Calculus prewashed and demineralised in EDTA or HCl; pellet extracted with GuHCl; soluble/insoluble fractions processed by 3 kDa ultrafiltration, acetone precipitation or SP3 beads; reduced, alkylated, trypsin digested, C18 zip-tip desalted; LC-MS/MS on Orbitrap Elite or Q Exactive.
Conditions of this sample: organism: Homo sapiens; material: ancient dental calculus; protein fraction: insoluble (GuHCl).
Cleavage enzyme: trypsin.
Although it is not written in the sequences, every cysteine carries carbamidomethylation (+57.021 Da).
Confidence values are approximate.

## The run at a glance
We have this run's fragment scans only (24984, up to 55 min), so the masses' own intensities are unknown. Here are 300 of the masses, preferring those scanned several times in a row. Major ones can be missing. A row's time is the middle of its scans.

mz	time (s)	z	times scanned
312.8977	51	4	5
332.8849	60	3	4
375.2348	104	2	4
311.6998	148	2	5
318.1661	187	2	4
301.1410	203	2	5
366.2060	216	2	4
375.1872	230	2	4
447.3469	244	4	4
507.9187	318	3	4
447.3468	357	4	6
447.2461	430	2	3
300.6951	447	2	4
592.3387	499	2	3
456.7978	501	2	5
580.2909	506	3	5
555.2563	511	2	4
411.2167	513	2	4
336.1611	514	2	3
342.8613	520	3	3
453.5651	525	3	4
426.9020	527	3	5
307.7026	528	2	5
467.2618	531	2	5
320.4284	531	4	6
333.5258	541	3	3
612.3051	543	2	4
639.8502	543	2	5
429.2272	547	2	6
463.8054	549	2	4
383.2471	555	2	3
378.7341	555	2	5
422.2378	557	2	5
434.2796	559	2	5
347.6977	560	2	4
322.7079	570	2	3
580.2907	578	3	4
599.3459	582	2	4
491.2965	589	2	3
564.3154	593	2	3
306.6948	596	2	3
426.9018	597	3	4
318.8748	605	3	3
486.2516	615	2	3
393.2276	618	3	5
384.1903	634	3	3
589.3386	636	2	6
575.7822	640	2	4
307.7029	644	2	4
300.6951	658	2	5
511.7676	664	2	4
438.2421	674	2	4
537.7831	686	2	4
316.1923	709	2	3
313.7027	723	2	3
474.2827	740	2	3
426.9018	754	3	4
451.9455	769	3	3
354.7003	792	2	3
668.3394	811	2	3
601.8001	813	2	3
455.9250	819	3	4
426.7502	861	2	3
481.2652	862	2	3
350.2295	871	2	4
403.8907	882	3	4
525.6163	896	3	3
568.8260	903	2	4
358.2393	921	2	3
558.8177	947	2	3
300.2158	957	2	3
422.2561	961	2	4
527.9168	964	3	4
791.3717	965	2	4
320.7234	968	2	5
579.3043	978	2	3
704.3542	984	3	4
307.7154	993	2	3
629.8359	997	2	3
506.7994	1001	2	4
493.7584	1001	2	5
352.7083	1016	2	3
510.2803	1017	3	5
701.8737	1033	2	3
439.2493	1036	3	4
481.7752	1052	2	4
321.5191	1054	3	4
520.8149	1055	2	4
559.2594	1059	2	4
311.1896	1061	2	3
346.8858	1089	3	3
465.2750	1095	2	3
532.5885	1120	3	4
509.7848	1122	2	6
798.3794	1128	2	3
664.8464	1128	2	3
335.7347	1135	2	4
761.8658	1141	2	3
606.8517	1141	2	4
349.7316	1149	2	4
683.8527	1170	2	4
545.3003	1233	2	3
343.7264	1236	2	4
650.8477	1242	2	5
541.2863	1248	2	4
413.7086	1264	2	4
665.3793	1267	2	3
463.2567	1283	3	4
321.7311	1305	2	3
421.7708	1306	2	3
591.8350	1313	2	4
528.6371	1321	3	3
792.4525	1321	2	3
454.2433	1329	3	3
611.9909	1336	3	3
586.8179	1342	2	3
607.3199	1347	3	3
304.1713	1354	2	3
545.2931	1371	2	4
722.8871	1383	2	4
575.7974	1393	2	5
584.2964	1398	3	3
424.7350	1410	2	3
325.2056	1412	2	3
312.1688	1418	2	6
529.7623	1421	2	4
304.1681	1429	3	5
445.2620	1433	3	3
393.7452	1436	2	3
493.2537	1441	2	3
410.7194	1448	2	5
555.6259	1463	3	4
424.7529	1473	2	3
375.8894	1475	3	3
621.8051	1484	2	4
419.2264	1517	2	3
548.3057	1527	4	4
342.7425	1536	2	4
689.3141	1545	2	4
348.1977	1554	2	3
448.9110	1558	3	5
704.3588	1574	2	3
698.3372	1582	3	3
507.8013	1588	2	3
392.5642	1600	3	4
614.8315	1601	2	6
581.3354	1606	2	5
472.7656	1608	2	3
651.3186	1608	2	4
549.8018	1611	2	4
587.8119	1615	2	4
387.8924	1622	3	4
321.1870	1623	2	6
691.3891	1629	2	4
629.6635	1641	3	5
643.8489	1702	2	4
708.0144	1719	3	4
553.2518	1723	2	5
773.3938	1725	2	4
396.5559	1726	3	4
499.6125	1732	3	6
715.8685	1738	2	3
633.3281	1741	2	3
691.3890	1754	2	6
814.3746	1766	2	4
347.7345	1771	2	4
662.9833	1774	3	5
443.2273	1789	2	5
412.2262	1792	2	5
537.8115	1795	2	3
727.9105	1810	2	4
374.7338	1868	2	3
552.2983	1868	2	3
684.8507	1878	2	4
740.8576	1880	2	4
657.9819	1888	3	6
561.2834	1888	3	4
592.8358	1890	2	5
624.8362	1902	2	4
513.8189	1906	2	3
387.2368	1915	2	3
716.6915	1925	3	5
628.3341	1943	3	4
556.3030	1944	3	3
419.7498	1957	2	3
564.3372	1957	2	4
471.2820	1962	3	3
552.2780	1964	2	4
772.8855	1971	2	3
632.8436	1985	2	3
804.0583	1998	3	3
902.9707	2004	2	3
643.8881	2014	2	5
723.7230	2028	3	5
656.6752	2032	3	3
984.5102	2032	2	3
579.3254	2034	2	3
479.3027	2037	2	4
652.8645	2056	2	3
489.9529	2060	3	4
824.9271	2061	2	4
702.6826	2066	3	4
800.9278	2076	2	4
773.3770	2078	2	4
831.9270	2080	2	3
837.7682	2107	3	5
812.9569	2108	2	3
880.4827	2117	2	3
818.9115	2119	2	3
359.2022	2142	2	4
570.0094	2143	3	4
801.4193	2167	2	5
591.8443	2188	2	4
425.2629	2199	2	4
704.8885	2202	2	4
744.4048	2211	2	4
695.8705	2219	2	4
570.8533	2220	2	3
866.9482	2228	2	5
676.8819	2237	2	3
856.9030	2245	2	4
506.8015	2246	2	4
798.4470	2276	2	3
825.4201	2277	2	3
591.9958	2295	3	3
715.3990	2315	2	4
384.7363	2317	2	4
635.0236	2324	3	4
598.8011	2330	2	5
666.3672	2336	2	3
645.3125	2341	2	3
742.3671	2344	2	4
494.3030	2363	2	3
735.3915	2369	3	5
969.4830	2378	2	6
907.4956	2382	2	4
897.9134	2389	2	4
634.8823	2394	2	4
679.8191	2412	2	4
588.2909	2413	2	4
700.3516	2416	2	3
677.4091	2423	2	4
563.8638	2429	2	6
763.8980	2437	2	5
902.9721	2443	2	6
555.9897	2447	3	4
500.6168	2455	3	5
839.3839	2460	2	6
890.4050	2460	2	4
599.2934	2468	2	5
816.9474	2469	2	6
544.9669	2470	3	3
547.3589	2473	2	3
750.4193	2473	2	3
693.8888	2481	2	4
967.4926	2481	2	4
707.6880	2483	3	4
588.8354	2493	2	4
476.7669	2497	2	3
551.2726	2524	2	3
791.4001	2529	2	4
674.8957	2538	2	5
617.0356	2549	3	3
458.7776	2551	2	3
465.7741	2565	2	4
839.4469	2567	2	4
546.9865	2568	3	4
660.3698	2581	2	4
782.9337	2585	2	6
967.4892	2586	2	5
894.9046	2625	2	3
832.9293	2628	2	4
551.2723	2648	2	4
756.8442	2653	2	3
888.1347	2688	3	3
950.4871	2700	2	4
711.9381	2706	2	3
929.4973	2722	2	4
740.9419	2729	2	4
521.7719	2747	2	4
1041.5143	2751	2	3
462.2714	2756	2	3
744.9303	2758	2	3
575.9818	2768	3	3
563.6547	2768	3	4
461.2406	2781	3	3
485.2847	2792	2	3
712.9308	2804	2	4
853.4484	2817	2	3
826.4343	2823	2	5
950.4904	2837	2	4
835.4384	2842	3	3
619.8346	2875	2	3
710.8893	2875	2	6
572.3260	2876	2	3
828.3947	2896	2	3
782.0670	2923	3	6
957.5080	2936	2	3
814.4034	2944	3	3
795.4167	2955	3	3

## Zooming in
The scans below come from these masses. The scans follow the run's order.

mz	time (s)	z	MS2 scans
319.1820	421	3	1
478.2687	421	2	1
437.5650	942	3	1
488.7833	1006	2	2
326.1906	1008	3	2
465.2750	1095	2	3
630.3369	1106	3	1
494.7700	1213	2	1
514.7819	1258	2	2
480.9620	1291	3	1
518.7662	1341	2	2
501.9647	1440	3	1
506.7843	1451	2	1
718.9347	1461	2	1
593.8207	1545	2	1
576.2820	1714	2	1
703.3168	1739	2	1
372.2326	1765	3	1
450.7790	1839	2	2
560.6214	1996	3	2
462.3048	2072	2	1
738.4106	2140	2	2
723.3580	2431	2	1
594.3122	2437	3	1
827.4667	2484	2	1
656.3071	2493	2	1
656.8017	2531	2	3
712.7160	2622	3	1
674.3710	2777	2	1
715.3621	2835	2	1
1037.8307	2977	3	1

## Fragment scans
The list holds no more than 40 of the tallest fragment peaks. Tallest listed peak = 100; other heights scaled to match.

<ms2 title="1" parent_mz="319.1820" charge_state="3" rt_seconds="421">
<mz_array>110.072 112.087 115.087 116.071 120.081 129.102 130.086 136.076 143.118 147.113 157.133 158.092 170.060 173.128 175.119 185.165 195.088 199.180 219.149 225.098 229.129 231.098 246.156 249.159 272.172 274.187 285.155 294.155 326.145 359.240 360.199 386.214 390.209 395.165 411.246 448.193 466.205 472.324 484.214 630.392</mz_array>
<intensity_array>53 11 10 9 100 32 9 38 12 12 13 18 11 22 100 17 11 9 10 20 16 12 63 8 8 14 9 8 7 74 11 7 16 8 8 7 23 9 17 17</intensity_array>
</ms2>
Leading candidate: TSHSAIIAR (0.99)
Fragment matches:
imm(H)	110.07
imm(R-NH3)	112.09
y1-NH3	158.09
y1	175.12
int(SH)	225.10
y2-NH3	229.13
y2	246.16
b3	326.15
y3	359.24
b4-H2O	395.17
b5-H2O	466.21
y4	472.32
b5	484.21
y6	630.39

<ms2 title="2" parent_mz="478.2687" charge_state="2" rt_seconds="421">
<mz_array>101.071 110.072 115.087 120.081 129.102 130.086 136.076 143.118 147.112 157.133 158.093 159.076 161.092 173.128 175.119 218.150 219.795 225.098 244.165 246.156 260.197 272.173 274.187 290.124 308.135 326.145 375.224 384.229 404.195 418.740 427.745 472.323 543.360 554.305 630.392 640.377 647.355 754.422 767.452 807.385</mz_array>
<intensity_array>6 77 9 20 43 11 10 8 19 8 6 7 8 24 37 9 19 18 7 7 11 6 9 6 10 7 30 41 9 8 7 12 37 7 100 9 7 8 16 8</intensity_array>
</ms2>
The same neutral mass as scan 1, in a different charge state and at about the same time. The peaks in common include that scan's b3, y1, y2, y4 and y6.
Leading candidate: TSHSAIIAR (0.99)
Fragment matches:
imm(H)	110.07
y1-NH3	158.09
int(SA)	159.08
a2	161.09
y1	175.12
int(SH)	225.10
y2	246.16
b3-H2O	308.14
b3	326.15
y7-H2O^2+	375.22
y7^2+	384.23
y8-H2O^2+	418.74
y8^2+	427.75
y4	472.32
y5	543.36
y6	630.39
y7	767.45

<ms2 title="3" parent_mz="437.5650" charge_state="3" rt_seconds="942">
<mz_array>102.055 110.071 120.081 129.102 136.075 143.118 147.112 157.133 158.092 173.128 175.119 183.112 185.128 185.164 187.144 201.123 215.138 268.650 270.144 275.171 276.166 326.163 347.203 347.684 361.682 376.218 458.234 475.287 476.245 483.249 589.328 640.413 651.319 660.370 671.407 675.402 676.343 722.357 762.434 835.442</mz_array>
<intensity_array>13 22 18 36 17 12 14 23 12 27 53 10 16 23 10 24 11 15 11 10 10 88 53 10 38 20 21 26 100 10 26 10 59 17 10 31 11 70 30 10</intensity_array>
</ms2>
Leading candidate: HRIEDALQ[Deamidated]ATR (0.99)
Fragment matches:
imm(E)	102.06
imm(H)	110.07
int(AL-CO)	157.13
y1-NH3	158.09
y1	175.12
int(AL)	185.13
b4^2+	268.65
y2	276.17
b5^2+	326.16
y3	347.20
b6^2+	361.68
y4-H2O	458.23
y4	476.25
y5	589.33
b5	651.32
y6	660.37
b6	722.36
b7	835.44

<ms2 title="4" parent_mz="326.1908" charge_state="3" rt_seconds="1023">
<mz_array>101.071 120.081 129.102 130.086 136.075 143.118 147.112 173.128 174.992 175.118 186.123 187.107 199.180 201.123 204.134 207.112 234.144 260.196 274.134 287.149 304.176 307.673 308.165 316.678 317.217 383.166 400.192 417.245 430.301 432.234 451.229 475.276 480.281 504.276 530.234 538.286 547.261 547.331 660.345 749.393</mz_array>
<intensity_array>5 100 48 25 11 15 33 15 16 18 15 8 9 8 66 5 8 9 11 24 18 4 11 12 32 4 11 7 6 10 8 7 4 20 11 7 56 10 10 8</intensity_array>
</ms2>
Leading candidate: FRQN[Deamidated]LLGK (0.90) or FRQ[Deamidated]NLLGK (0.10)
Fragment matches (first sequence):
imm(Q)	101.07
imm(F)	120.08
y1-H2O	129.10
y1-NH3	130.09
y1	147.11
y2-H2O	186.12
y2-NH3	187.11
y2	204.13
b4^2+	274.13
b2-NH3	287.15
b2	304.18
y3	317.22
int(RQN[Deamidated])	400.19
y4	430.30
b3	432.23
b4-NH3	530.23
b4	547.26
b5	660.35

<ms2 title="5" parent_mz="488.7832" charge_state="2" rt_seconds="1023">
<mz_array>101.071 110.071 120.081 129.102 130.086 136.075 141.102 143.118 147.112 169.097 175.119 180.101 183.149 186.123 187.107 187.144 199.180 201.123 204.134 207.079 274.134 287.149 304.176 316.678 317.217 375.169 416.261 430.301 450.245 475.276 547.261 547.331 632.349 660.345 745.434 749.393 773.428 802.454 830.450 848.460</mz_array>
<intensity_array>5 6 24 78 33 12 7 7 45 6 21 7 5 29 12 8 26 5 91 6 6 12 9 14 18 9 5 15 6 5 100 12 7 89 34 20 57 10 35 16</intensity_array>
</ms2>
The same neutral mass as scan 4, at another charge and at about the same time. The peaks in common include that scan's b2, b4, b4^2+, b5, y1, y2, y3 and y4.
Leading candidate: FRQN[Deamidated]LLGK (0.90) or FRQ[Deamidated]NLLGK (0.10)
Fragment matches (first sequence):
imm(Q)	101.07
imm(F)	120.08
y1-H2O	129.10
y1-NH3	130.09
y1	147.11
y2-H2O	186.12
y2-NH3	187.11
y2	204.13
b4^2+	274.13
b2-NH3	287.15
b2	304.18
y3	317.22
y4	430.30
b4	547.26
a5	632.35
b5	660.35
a6	745.43
b6	773.43
a7	802.45
b7	830.45

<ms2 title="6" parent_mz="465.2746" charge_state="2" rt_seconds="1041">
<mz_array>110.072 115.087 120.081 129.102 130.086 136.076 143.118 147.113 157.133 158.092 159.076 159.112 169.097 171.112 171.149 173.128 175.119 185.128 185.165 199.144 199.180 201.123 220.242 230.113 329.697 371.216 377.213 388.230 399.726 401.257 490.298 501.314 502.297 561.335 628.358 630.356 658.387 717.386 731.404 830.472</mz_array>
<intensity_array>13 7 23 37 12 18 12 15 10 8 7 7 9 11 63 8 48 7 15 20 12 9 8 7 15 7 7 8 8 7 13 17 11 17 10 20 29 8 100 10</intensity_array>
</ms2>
Leading candidate: VVTQ[Deamidated]LVNR (0.90) or VVTQLVN[Deamidated]R (0.05)
Fragment matches (first sequence):
y1-NH3	158.09
a2	171.15
int(VT-CO)	173.13
y1	175.12
b2	199.14
int(VT)	201.12
y3	388.23
y4	501.31
y5	630.36
y6	731.40
y7	830.47

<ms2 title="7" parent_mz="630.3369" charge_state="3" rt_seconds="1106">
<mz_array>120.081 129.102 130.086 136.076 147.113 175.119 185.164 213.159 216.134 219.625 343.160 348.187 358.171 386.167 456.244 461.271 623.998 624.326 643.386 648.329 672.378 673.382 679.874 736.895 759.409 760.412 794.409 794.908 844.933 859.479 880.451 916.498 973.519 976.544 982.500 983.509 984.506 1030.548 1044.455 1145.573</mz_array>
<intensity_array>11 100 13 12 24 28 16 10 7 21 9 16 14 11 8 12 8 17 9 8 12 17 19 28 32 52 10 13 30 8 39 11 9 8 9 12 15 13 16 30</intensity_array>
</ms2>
Leading candidate: KATDNPERPYGVVLGGSK with an M+1 precursor (0.99)
Fragment matches:
y1-H2O	129.10
y1-NH3	130.09
imm(Y)	136.08
y1	147.11
y2-H2O	216.13
y4	348.19
y5	461.27
p-H2O^3+	624.00
p-NH3^3+	624.33
y13^2+	679.87
y14^2+	736.90
y15^2+	794.41
y15^2+ M+1	794.91
y16^2+	844.93
y17^2+	880.45
y10	976.54

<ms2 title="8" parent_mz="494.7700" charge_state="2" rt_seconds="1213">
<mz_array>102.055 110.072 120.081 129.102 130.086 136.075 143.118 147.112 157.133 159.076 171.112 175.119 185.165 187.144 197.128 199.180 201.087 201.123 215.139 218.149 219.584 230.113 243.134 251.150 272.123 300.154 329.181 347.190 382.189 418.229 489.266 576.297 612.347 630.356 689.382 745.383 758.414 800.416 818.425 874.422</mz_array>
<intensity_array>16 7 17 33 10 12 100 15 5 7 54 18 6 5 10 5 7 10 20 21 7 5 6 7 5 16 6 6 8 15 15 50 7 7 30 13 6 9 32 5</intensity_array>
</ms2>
Leading candidate: GLELSAAQ[Deamidated]AK (0.99)
Fragment matches:
imm(E)	102.06
y1-H2O	129.10
y1-NH3	130.09
a2	143.12
y1	147.11
int(SA)	159.08
b2	171.11
int(AQ[Deamidated])	201.09
y2-NH3	201.12
int(LE-CO)	215.14
y2	218.15
int(SAA)	230.11
int(LE)	243.13
int(AAQ[Deamidated])	272.12
b3	300.15
y3-H2O	329.18
y3	347.19
y4	418.23
y5	489.27
y6	576.30
y7	689.38
y8-H2O	800.42
y8	818.43

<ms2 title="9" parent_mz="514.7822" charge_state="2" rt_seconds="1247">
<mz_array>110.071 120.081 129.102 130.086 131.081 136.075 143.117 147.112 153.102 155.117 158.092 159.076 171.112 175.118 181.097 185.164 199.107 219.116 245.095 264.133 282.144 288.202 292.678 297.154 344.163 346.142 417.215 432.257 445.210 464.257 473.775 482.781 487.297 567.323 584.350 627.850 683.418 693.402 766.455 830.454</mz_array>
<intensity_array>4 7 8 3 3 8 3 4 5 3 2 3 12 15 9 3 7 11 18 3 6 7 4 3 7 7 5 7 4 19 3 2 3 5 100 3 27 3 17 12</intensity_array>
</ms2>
Leading candidate: TPM[Oxidation]VPAQLR (0.99)
Fragment matches:
y1-NH3	158.09
a2	171.11
y1	175.12
b2-H2O	181.10
b2	199.11
int(PM[Oxidation])	245.10
b3-CH4SO	282.14
y2	288.20
y5^2+	292.68
int(PAQ)	297.15
int(PM[Oxidation]V)	344.16
b3	346.14
a4	417.22
y8-CH4SO^2+	432.26
b4	445.21
y8^2+	464.26
p-CH4SO^2+	482.78
y4	487.30
y5-NH3	567.32
y5	584.35
y6	683.42
y7-CH4SO	766.46
y7	830.45

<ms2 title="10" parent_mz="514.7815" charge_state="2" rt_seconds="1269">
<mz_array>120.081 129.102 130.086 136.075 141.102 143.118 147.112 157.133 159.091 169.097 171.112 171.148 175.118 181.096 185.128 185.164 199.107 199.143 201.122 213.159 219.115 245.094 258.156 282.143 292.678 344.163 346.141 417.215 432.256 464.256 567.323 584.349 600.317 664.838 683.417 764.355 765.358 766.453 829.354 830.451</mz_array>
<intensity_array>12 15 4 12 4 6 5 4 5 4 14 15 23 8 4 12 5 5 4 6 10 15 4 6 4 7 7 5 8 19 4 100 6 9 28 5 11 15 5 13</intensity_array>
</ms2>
The same precursor as scan 9 and at about the same time. Shared peaks include that scan's b2, b3, y1, y5, y5^2+, y6, y7 and y8^2+.
Leading candidate: TPM[Oxidation]VPAQLR (0.99)
Fragment matches:
int(PA-CO)	141.10
int(PA)	169.10
a2	171.11
y1	175.12
b2-H2O	181.10
b2	199.11
int(PM[Oxidation])	245.09
b3-CH4SO	282.14
y5^2+	292.68
int(PM[Oxidation]V)	344.16
b3	346.14
y8-CH4SO^2+	432.26
y8^2+	464.26
y5-NH3	567.32
y5	584.35
y6	683.42
y7-CH4SO	766.45
y7	830.45

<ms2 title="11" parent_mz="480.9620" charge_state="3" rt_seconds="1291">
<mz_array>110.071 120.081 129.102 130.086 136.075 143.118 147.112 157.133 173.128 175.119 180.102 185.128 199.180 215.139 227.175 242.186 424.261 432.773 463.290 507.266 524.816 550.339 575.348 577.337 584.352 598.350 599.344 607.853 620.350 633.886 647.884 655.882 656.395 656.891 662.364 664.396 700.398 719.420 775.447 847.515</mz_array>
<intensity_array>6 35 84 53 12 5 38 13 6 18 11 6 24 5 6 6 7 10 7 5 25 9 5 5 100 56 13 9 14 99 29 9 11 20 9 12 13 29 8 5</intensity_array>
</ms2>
Leading candidate: LIDRPLRPSFVK (0.99)
Fragment matches:
imm(F)	120.08
y1-H2O	129.10
y1-NH3	130.09
y1	147.11
a2	199.18
b2	227.18
b7-NH3^2+	424.26
b7^2+	432.77
b9^2+	524.82
y9^2+	550.34
y5	577.34
b10^2+	598.35
y10-NH3^2+	599.34
y10^2+	607.85
b11^2+	647.88
y11-NH3^2+	655.88
y11^2+	664.40
b7-NH3	847.52

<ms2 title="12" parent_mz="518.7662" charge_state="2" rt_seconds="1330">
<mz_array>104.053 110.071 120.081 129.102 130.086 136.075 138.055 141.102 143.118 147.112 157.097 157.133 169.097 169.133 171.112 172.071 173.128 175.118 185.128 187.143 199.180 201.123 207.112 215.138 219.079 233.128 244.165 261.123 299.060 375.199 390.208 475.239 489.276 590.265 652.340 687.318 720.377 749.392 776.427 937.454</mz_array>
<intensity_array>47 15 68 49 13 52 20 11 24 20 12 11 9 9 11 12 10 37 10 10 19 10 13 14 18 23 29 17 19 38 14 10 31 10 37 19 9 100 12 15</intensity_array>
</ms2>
Leading candidate: VGMPYVSQR (0.99)
Fragment matches:
imm(M)	104.05
a2	129.10
imm(Y)	136.08
b2	157.10
y1	175.12
int(PY-CO)	233.13
int(PY)	261.12
y6^2+	375.20
y3	390.21
y4	489.28
y5	652.34
y6	749.39
y8	937.45

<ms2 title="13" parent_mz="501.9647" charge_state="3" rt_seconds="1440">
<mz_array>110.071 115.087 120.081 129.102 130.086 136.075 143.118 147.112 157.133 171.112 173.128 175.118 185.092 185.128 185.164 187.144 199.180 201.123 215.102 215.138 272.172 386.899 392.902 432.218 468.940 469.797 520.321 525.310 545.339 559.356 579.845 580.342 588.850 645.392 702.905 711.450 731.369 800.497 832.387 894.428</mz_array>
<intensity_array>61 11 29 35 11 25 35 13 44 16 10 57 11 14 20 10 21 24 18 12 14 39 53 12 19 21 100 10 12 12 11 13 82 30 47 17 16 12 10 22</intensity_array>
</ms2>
Leading candidate: VDLHTARPGIVIGR (0.99)
Fragment matches:
imm(H)	110.07
int(GI-CO)	143.12
int(GI)	171.11
y1	175.12
b2	215.10
y11^3+	392.90
y13^3+	468.94
y9^2+	469.80
y10^2+	520.32
y11-H2O^2+	579.85
y11-H2O^2+ M+1	580.34
y11^2+	588.85
y12^2+	645.39
y13^2+	702.91
y7	711.45

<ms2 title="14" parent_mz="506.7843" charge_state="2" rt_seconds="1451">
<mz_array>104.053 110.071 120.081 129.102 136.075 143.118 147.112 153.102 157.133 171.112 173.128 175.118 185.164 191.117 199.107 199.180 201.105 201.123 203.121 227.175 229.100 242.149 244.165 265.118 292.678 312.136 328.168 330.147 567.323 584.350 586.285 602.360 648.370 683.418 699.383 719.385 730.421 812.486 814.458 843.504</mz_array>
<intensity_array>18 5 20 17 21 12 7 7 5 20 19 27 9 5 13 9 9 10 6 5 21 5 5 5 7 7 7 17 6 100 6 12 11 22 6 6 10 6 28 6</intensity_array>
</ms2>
Relative to scan 10, the neutral mass is about 15.99 Da lighter. Recurring here: scan 10's b2, y1, y5, y5^2+ and y6. Shifted by that mass: scan 10's b3 to 330.15, y7 to 814.46.
Leading candidate: TPMVPAQLR (0.98)
Fragment matches:
imm(M)	104.05
a2	171.11
y1	175.12
b2	199.11
int(PM-CO)	201.11
int(PM)	229.10
int(QL)	242.15
y5^2+	292.68
b3-H2O	312.14
int(PMV)	328.17
b3	330.15
y5-NH3	567.32
y5	584.35
y6	683.42
y7	814.46

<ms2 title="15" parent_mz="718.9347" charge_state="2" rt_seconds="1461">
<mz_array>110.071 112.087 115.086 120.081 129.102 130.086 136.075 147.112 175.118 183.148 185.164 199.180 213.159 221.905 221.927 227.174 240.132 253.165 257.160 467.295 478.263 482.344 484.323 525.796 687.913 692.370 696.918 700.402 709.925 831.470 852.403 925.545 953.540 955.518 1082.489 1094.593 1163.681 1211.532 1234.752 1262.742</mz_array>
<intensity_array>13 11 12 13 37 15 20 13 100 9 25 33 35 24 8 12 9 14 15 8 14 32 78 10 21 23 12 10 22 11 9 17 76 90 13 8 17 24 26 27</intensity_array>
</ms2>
Leading candidate: VLLRPSGTEPLVR (0.99)
Fragment matches:
imm(R-NH3)	112.09
y1	175.12
a2	185.16
int(LL-CO)	199.18
b2	213.16
int(LL)	227.17
y2-NH3	257.16
y4-NH3	467.30
y9^2+	478.26
b4	482.34
y4	484.32
b10^2+	525.80
p-H2O^2+	709.93
a9	925.55
b9	953.54
y9	955.52
y10-NH3	1094.59
b11	1163.68
a12	1234.75
b12	1262.74

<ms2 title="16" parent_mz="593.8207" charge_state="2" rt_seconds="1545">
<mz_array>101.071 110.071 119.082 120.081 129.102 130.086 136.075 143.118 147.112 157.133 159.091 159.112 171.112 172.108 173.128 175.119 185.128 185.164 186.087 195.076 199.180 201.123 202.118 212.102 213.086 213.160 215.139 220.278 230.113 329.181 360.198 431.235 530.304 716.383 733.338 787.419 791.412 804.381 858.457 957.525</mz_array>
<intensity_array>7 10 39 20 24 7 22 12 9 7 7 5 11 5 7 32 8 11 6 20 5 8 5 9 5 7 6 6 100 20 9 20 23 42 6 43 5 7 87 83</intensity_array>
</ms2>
Leading candidate: TQVAAWVAGQR (0.99)
Fragment matches:
imm(Q)	101.07
int(VA-CO)	143.12
imm(W)	159.09
int(VA)	171.11
y1	175.12
int(GQ)	186.09
a2	202.12
b2-H2O	212.10
b2-NH3	213.09
b2	230.11
b3	329.18
y3	360.20
y4	431.24
y5	530.30
y6	716.38
y7	787.42
y8	858.46
y9	957.53

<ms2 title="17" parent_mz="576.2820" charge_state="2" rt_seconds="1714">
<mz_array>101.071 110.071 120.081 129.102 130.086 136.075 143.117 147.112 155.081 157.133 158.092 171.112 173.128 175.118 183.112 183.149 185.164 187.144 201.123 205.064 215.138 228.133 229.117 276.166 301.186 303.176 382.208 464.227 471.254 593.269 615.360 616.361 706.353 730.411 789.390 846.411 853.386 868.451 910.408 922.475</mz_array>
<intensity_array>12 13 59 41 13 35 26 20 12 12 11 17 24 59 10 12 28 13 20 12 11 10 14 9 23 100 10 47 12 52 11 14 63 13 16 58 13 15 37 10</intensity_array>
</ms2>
Leading candidate: AGLGM[Oxidation]LEGMTR (0.99)
Fragment matches:
a2	101.07
y1-NH3	158.09
y1	175.12
int(GLG)	228.13
y2	276.17
b5-CH4SO	382.21
y4	464.23
y5	593.27
y6	706.35
y7-CH4SO	789.39
y8-CH4SO	846.41
y7	853.39
y8	910.41

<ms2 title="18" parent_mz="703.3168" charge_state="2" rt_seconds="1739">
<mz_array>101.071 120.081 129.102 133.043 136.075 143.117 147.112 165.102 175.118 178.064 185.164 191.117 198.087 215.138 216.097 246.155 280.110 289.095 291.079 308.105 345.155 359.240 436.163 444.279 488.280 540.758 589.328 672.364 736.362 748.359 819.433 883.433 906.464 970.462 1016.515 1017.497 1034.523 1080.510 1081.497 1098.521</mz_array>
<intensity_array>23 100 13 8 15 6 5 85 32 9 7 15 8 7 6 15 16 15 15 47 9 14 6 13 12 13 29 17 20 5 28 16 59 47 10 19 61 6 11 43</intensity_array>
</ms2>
Leading candidate: FCQSFMTELSR (0.99)
Fragment matches:
imm(Q)	101.07
imm(F)	120.08
imm(C(cam))	133.04
y1	175.12
int(QS-H2O)	198.09
int(QS)	216.10
a2	280.11
int(CQ)	289.10
b2	308.11
b3	436.16
y9-H2O^2+	540.76
y6	736.36
y7	883.43
y8	970.46
y9-H2O	1080.51
y9-NH3	1081.50
y9	1098.52

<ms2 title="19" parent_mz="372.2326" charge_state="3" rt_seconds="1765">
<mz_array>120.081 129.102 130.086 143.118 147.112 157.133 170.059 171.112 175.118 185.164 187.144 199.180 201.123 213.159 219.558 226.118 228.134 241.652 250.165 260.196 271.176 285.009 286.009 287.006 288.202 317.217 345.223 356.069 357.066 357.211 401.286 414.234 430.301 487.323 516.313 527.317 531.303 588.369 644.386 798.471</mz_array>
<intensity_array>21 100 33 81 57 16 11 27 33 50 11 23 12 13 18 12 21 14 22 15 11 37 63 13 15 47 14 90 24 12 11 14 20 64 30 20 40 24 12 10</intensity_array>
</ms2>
Leading candidate: AVKN[Deamidated]LTGLGLK (0.98)
Fragment matches:
y1-H2O	129.10
y1-NH3	130.09
a2	143.12
y1	147.11
b2	171.11
int(GLG)	228.13
y2	260.20
y3	317.22
int(KN[Deamidated]L)	357.21
b4	414.23
y4	430.30
y5	487.32
b5	527.32
y6	588.37
b8	798.47

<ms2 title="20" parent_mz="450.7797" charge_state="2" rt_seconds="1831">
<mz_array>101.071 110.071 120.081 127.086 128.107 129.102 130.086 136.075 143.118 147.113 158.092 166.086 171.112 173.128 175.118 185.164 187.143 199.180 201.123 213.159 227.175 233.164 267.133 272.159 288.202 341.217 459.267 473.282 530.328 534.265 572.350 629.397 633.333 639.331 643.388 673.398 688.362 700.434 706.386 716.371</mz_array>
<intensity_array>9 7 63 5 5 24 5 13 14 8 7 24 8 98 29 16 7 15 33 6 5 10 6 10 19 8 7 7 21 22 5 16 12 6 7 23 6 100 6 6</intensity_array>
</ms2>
Leading candidate: TVAVLELR (0.98)
Fragment matches:
int(VA-CO)	143.12
y1-NH3	158.09
int(VA)	171.11
a2	173.13
y1	175.12
int(VL-CO)	185.16
b2	201.12
int(VL)	213.16
b3	272.16
y2	288.20
y4	530.33
y5	629.40
y6	700.43

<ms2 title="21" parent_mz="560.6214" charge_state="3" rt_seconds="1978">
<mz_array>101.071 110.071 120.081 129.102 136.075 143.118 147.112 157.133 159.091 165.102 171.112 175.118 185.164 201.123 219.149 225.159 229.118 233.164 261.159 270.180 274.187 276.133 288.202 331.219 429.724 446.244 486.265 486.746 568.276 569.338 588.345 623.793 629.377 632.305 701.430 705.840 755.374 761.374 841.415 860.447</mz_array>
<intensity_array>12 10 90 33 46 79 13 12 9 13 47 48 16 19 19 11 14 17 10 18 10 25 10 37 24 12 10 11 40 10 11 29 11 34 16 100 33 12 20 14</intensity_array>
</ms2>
Leading candidate: GLVFQYNPVTN[Deamidated]DRR (0.95)
Fragment matches:
imm(Q)	101.07
imm(F)	120.08
imm(Y)	136.08
a2	143.12
b2	171.11
y1	175.12
int(VT)	201.12
b3	270.18
int(FQ)	276.13
y2	331.22
y7^2+	429.72
y3	446.24
y8^2+	486.75
y9^2+	568.28
y10-NH3^2+	623.79
y10^2+	632.31
y11^2+	705.84
y12^2+	755.37
y7-NH3	841.42

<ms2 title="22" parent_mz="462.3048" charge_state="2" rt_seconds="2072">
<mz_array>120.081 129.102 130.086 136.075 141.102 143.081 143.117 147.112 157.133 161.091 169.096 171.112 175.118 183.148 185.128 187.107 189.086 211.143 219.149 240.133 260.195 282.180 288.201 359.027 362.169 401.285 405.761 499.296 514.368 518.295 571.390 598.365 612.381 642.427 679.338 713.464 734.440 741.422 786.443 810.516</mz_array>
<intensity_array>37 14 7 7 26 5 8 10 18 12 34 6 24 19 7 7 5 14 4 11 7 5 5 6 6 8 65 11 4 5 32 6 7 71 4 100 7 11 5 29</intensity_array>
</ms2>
Leading candidate: LPAAGLLLR (0.99)
Fragment matches:
int(PA-CO)	141.10
int(AA)	143.08
int(GL-CO)	143.12
int(PA)	169.10
int(GL)	171.11
y1	175.12
a2	183.15
b2	211.14
int(PAA)	240.13
b3	282.18
y2	288.20
y3	401.29
y8^2+	405.76
y4	514.37
y5	571.39
y6	642.43
y7	713.46
y8	810.52

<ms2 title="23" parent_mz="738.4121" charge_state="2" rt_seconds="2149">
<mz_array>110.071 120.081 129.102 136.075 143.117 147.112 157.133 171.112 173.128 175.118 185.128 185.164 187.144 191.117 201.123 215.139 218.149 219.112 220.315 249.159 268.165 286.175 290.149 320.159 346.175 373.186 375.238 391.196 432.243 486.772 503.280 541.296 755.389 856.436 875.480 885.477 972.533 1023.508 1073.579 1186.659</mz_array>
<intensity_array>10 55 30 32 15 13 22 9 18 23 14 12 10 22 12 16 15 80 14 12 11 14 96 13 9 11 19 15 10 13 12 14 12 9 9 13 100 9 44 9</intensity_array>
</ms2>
Leading candidate: FAAITPSATLAVDAK (0.99)
Fragment matches:
imm(F)	120.08
y1-H2O	129.10
int(AV-CO)	143.12
y1	147.11
int(AI-CO)	157.13
int(AV)	171.11
int(AI)	185.13
int(IT-CO)	187.14
a2	191.12
y2-NH3	201.12
int(IT)	215.14
y2	218.15
b2	219.11
int(AIT-H2O)	268.17
int(AIT)	286.18
b3	290.15
y4	432.24
y10^2+	486.77
y5	503.28
int(PSATLA)	541.30
y9	875.48
y10	972.53
y11	1073.58
y12	1186.66

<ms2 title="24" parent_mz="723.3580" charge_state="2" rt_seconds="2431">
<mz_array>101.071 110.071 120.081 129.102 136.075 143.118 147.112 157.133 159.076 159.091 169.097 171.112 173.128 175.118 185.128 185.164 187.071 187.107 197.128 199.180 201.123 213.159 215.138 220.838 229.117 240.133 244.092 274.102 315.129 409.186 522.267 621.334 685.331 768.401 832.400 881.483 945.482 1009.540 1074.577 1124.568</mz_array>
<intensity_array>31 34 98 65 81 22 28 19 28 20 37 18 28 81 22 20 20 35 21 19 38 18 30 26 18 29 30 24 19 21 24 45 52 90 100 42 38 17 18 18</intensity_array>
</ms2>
Leading candidate: VSADQLFYLM[Oxidation]SR (0.99)
Fragment matches:
imm(Q)	101.07
imm(F)	120.08
imm(Y)	136.08
int(SA)	159.08
b2-H2O	169.10
y1	175.12
int(AD)	187.07
b2	187.11
b3-H2O	240.13
int(DQ)	244.09
int(SAD)	274.10
int(ADQ)	315.13
y3	409.19
y4	522.27
y5-CH4SO	621.33
y5	685.33
y6-CH4SO	768.40
y6	832.40
y7-CH4SO	881.48
y7	945.48
y8-CH4SO	1009.54
y9-CH4SO	1124.57

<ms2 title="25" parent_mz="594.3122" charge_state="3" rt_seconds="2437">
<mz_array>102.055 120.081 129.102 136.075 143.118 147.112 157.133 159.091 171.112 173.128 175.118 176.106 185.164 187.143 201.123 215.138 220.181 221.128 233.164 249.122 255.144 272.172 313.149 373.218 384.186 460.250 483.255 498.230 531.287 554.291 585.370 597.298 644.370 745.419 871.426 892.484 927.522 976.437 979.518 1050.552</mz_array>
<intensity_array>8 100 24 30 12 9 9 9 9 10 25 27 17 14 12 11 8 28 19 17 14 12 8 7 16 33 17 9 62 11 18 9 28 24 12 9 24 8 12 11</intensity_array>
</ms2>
Leading candidate: FTPSGAAVASFTIASTPR (0.99)
Fragment matches:
imm(F)	120.08
int(AV-CO)	143.12
int(AV)	171.11
y1	175.12
int(TI-CO)	187.14
int(TI)	215.14
a2	221.13
b2	249.12
y2-NH3	255.14
y2	272.17
int(PSGA)	313.15
y3	373.22
int(PSGAA)	384.19
y4	460.25
int(PSGAAV)	483.26
y5	531.29
y6	644.37
y7	745.42
b10-H2O	871.43
y8	892.48
y9	979.52
y10	1050.55

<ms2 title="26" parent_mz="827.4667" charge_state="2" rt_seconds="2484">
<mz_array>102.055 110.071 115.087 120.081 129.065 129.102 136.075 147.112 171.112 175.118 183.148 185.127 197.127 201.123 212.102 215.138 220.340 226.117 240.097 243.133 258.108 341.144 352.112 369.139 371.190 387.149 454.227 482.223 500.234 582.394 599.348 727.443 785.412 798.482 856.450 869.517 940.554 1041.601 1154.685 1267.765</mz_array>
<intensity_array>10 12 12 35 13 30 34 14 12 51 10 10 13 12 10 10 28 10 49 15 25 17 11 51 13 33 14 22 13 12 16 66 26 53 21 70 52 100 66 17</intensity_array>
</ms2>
Leading candidate: no confident match

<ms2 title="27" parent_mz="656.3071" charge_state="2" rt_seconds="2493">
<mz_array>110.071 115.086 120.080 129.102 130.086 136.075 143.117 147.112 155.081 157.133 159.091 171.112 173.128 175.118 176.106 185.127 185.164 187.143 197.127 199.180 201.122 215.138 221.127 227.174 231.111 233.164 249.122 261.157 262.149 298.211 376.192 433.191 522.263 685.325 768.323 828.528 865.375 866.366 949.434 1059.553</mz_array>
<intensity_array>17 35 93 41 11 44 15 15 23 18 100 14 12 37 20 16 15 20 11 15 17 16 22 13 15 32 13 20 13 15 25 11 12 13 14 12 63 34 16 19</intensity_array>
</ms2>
Leading candidate: FLWPGYGDNSR (0.98)
Fragment matches:
imm(F)	120.08
imm(Y)	136.08
int(PG)	155.08
imm(W)	159.09
y1	175.12
a2	233.16
b2	261.16
y2	262.15
y3	376.19
y8^2+	433.19
y7	768.32
y8	865.38

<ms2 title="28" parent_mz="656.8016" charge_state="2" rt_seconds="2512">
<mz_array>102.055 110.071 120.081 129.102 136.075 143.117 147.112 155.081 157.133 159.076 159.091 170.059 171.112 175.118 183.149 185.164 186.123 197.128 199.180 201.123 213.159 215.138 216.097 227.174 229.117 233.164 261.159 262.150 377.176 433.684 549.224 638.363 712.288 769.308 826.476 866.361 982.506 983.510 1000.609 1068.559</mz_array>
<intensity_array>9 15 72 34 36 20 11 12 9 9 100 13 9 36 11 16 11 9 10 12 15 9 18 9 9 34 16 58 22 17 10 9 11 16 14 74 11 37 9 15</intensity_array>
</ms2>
Compared with scan 27, this peptide measures about 0.99 Da heavier. The peaks in common include scan 27's b2, y1 and y2. Moved by the same mass, divided by the ion's charge: scan 27's y3 to 377.18, y7 to 769.31, y8 to 866.36, y8^2+ to 433.68.
Leading candidate: FLWPGYGDN[Deamidated]SR (0.99)
Fragment matches:
imm(F)	120.08
imm(Y)	136.08
int(PG)	155.08
imm(W)	159.09
y1	175.12
a2	233.16
b2	261.16
y2	262.15
y3	377.18
y8^2+	433.68
y5	549.22
y6	712.29
y7	769.31
y8	866.36

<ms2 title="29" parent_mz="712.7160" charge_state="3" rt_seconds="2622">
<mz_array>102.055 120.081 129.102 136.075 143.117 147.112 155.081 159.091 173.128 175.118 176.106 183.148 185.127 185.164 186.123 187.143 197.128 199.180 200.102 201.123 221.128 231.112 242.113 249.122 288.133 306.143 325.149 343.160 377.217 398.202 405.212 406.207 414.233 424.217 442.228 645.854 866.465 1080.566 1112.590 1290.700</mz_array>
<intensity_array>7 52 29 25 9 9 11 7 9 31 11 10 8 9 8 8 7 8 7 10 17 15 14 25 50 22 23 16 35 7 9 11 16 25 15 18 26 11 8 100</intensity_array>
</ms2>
Leading candidate: FTGVPGSTVPLSETIEAFKR (0.90)
Fragment matches:
imm(E)	102.06
imm(F)	120.08
int(PG)	155.08
int(TV-CO)	173.13
y1	175.12
int(VP)	197.13
int(TV)	201.12
a2	221.13
b2-H2O	231.11
int(PGS)	242.11
b2	249.12
b3-H2O	288.13
b3	306.14
int(PGST)	343.16
a4	377.22
b4	405.21
int(PGSTV)	442.23
y11^2+	645.85
y16^2+	866.47
y9	1080.57
y11	1290.70

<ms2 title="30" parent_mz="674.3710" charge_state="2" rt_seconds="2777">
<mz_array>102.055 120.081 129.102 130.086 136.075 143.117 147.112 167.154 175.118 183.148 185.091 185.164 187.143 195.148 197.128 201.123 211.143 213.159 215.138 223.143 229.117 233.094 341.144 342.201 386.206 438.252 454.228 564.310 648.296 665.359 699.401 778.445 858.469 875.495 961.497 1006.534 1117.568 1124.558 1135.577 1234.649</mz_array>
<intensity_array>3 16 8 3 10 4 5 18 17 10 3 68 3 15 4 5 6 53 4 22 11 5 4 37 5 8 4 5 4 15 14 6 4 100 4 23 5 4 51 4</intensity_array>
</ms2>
Leading candidate: IVEMPITFLER (0.99)
Fragment matches:
imm(E)	102.06
imm(F)	120.08
y1	175.12
int(PI-CO)	183.15
a2	185.16
int(IT-CO)	187.14
b2-H2O	195.15
int(IT-H2O)	197.13
int(VE-CO)	201.12
int(PI)	211.14
b2	213.16
int(IT)	215.14
int(VE)	229.12
b3	342.20
y7^2+	438.25
y4	564.31
y5	665.36
y6	778.45
y7-NH3	858.47
y7	875.50
y8	1006.53
y9-H2O	1117.57
y9	1135.58
y10	1234.65

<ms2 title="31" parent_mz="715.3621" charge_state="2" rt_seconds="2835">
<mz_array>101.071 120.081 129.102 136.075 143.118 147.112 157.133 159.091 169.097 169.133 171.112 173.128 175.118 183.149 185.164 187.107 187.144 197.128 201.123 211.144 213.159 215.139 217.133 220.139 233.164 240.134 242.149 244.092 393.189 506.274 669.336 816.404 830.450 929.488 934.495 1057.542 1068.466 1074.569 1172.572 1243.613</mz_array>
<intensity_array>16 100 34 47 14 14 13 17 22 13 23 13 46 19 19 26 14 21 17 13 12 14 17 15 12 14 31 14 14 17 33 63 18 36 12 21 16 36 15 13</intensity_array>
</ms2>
Compared with scan 24, the neutral mass is about 15.99 Da lighter. Recurring here: that scan's b2 and y1. Shifted by that mass: that scan's y3 to 393.19, y4 to 506.27, y5 to 669.34, y6 to 816.40, y7 to 929.49.
Leading candidate: VSADQLFYLMSR (0.99)
Fragment matches:
imm(Q)	101.07
imm(F)	120.08
imm(Y)	136.08
b2-H2O	169.10
y1	175.12
b2	187.11
b3-H2O	240.13
int(QL)	242.15
int(DQ)	244.09
y3	393.19
y4	506.27
y5	669.34
y6	816.40
y7	929.49
y8	1057.54
y9	1172.57
y10	1243.61

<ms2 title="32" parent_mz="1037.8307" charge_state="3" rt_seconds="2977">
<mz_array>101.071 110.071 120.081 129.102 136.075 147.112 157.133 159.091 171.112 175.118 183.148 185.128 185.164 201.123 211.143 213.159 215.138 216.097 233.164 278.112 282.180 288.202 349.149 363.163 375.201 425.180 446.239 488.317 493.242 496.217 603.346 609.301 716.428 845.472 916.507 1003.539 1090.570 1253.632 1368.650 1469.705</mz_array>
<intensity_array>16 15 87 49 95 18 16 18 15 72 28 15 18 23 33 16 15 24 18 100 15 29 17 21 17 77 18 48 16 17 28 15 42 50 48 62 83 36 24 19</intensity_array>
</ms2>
Leading candidate: YNFIAPLYGTGAGSNDTDYSSAELDSLLR with an M+1 precursor (0.98)
Fragment matches:
imm(F)	120.08
imm(Y)	136.08
int(IA-CO)	157.13
y1	175.12
int(PL-CO)	183.15
int(IA)	185.13
int(SL)	201.12
int(PL)	211.14
int(GTG)	216.10
b2	278.11
int(IAP)	282.18
y2	288.20
int(NFI)	375.20
b3	425.18
int(NFIA)	446.24
y4	488.32
y5	603.35
b5	609.30
y6	716.43
y7	845.47
y8	916.51
y9	1003.54
y10	1090.57
y11	1253.63
y12	1368.65
y13	1469.71

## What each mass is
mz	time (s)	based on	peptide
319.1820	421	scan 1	TSHSAIIAR
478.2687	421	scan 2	TSHSAIIAR
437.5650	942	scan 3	HRIEDALQ[Deamidated]ATR
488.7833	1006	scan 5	FRQN[Deamidated]LLGK (site uncertain)
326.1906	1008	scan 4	FRQN[Deamidated]LLGK (site uncertain)
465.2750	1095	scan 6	VVTQ[Deamidated]LVNR (site uncertain)
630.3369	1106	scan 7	KATDNPERPYGVVLGGSK with an M+1 precursor
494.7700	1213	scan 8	GLELSAAQ[Deamidated]AK
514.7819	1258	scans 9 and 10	TPM[Oxidation]VPAQLR
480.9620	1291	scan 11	LIDRPLRPSFVK
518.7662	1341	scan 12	VGMPYVSQR
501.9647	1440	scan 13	VDLHTARPGIVIGR
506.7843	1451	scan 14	TPMVPAQLR
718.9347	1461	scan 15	VLLRPSGTEPLVR
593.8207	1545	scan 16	TQVAAWVAGQR
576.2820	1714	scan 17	AGLGM[Oxidation]LEGMTR
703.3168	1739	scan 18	FCQSFMTELSR
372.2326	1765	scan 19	AVKN[Deamidated]LTGLGLK
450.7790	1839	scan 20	TVAVLELR
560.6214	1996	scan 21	GLVFQYNPVTN[Deamidated]DRR
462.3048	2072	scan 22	LPAAGLLLR
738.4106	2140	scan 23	FAAITPSATLAVDAK
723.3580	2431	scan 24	VSADQLFYLM[Oxidation]SR
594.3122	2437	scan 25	FTPSGAAVASFTIASTPR
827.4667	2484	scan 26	unknown
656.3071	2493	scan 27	FLWPGYGDNSR
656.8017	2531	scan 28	FLWPGYGDN[Deamidated]SR
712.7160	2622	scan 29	FTGVPGSTVPLSETIEAFKR
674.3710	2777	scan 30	IVEMPITFLER
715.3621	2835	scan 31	VSADQLFYLMSR
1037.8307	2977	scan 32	YNFIAPLYGTGAGSNDTDYSSAELDSLLR with an M+1 precursor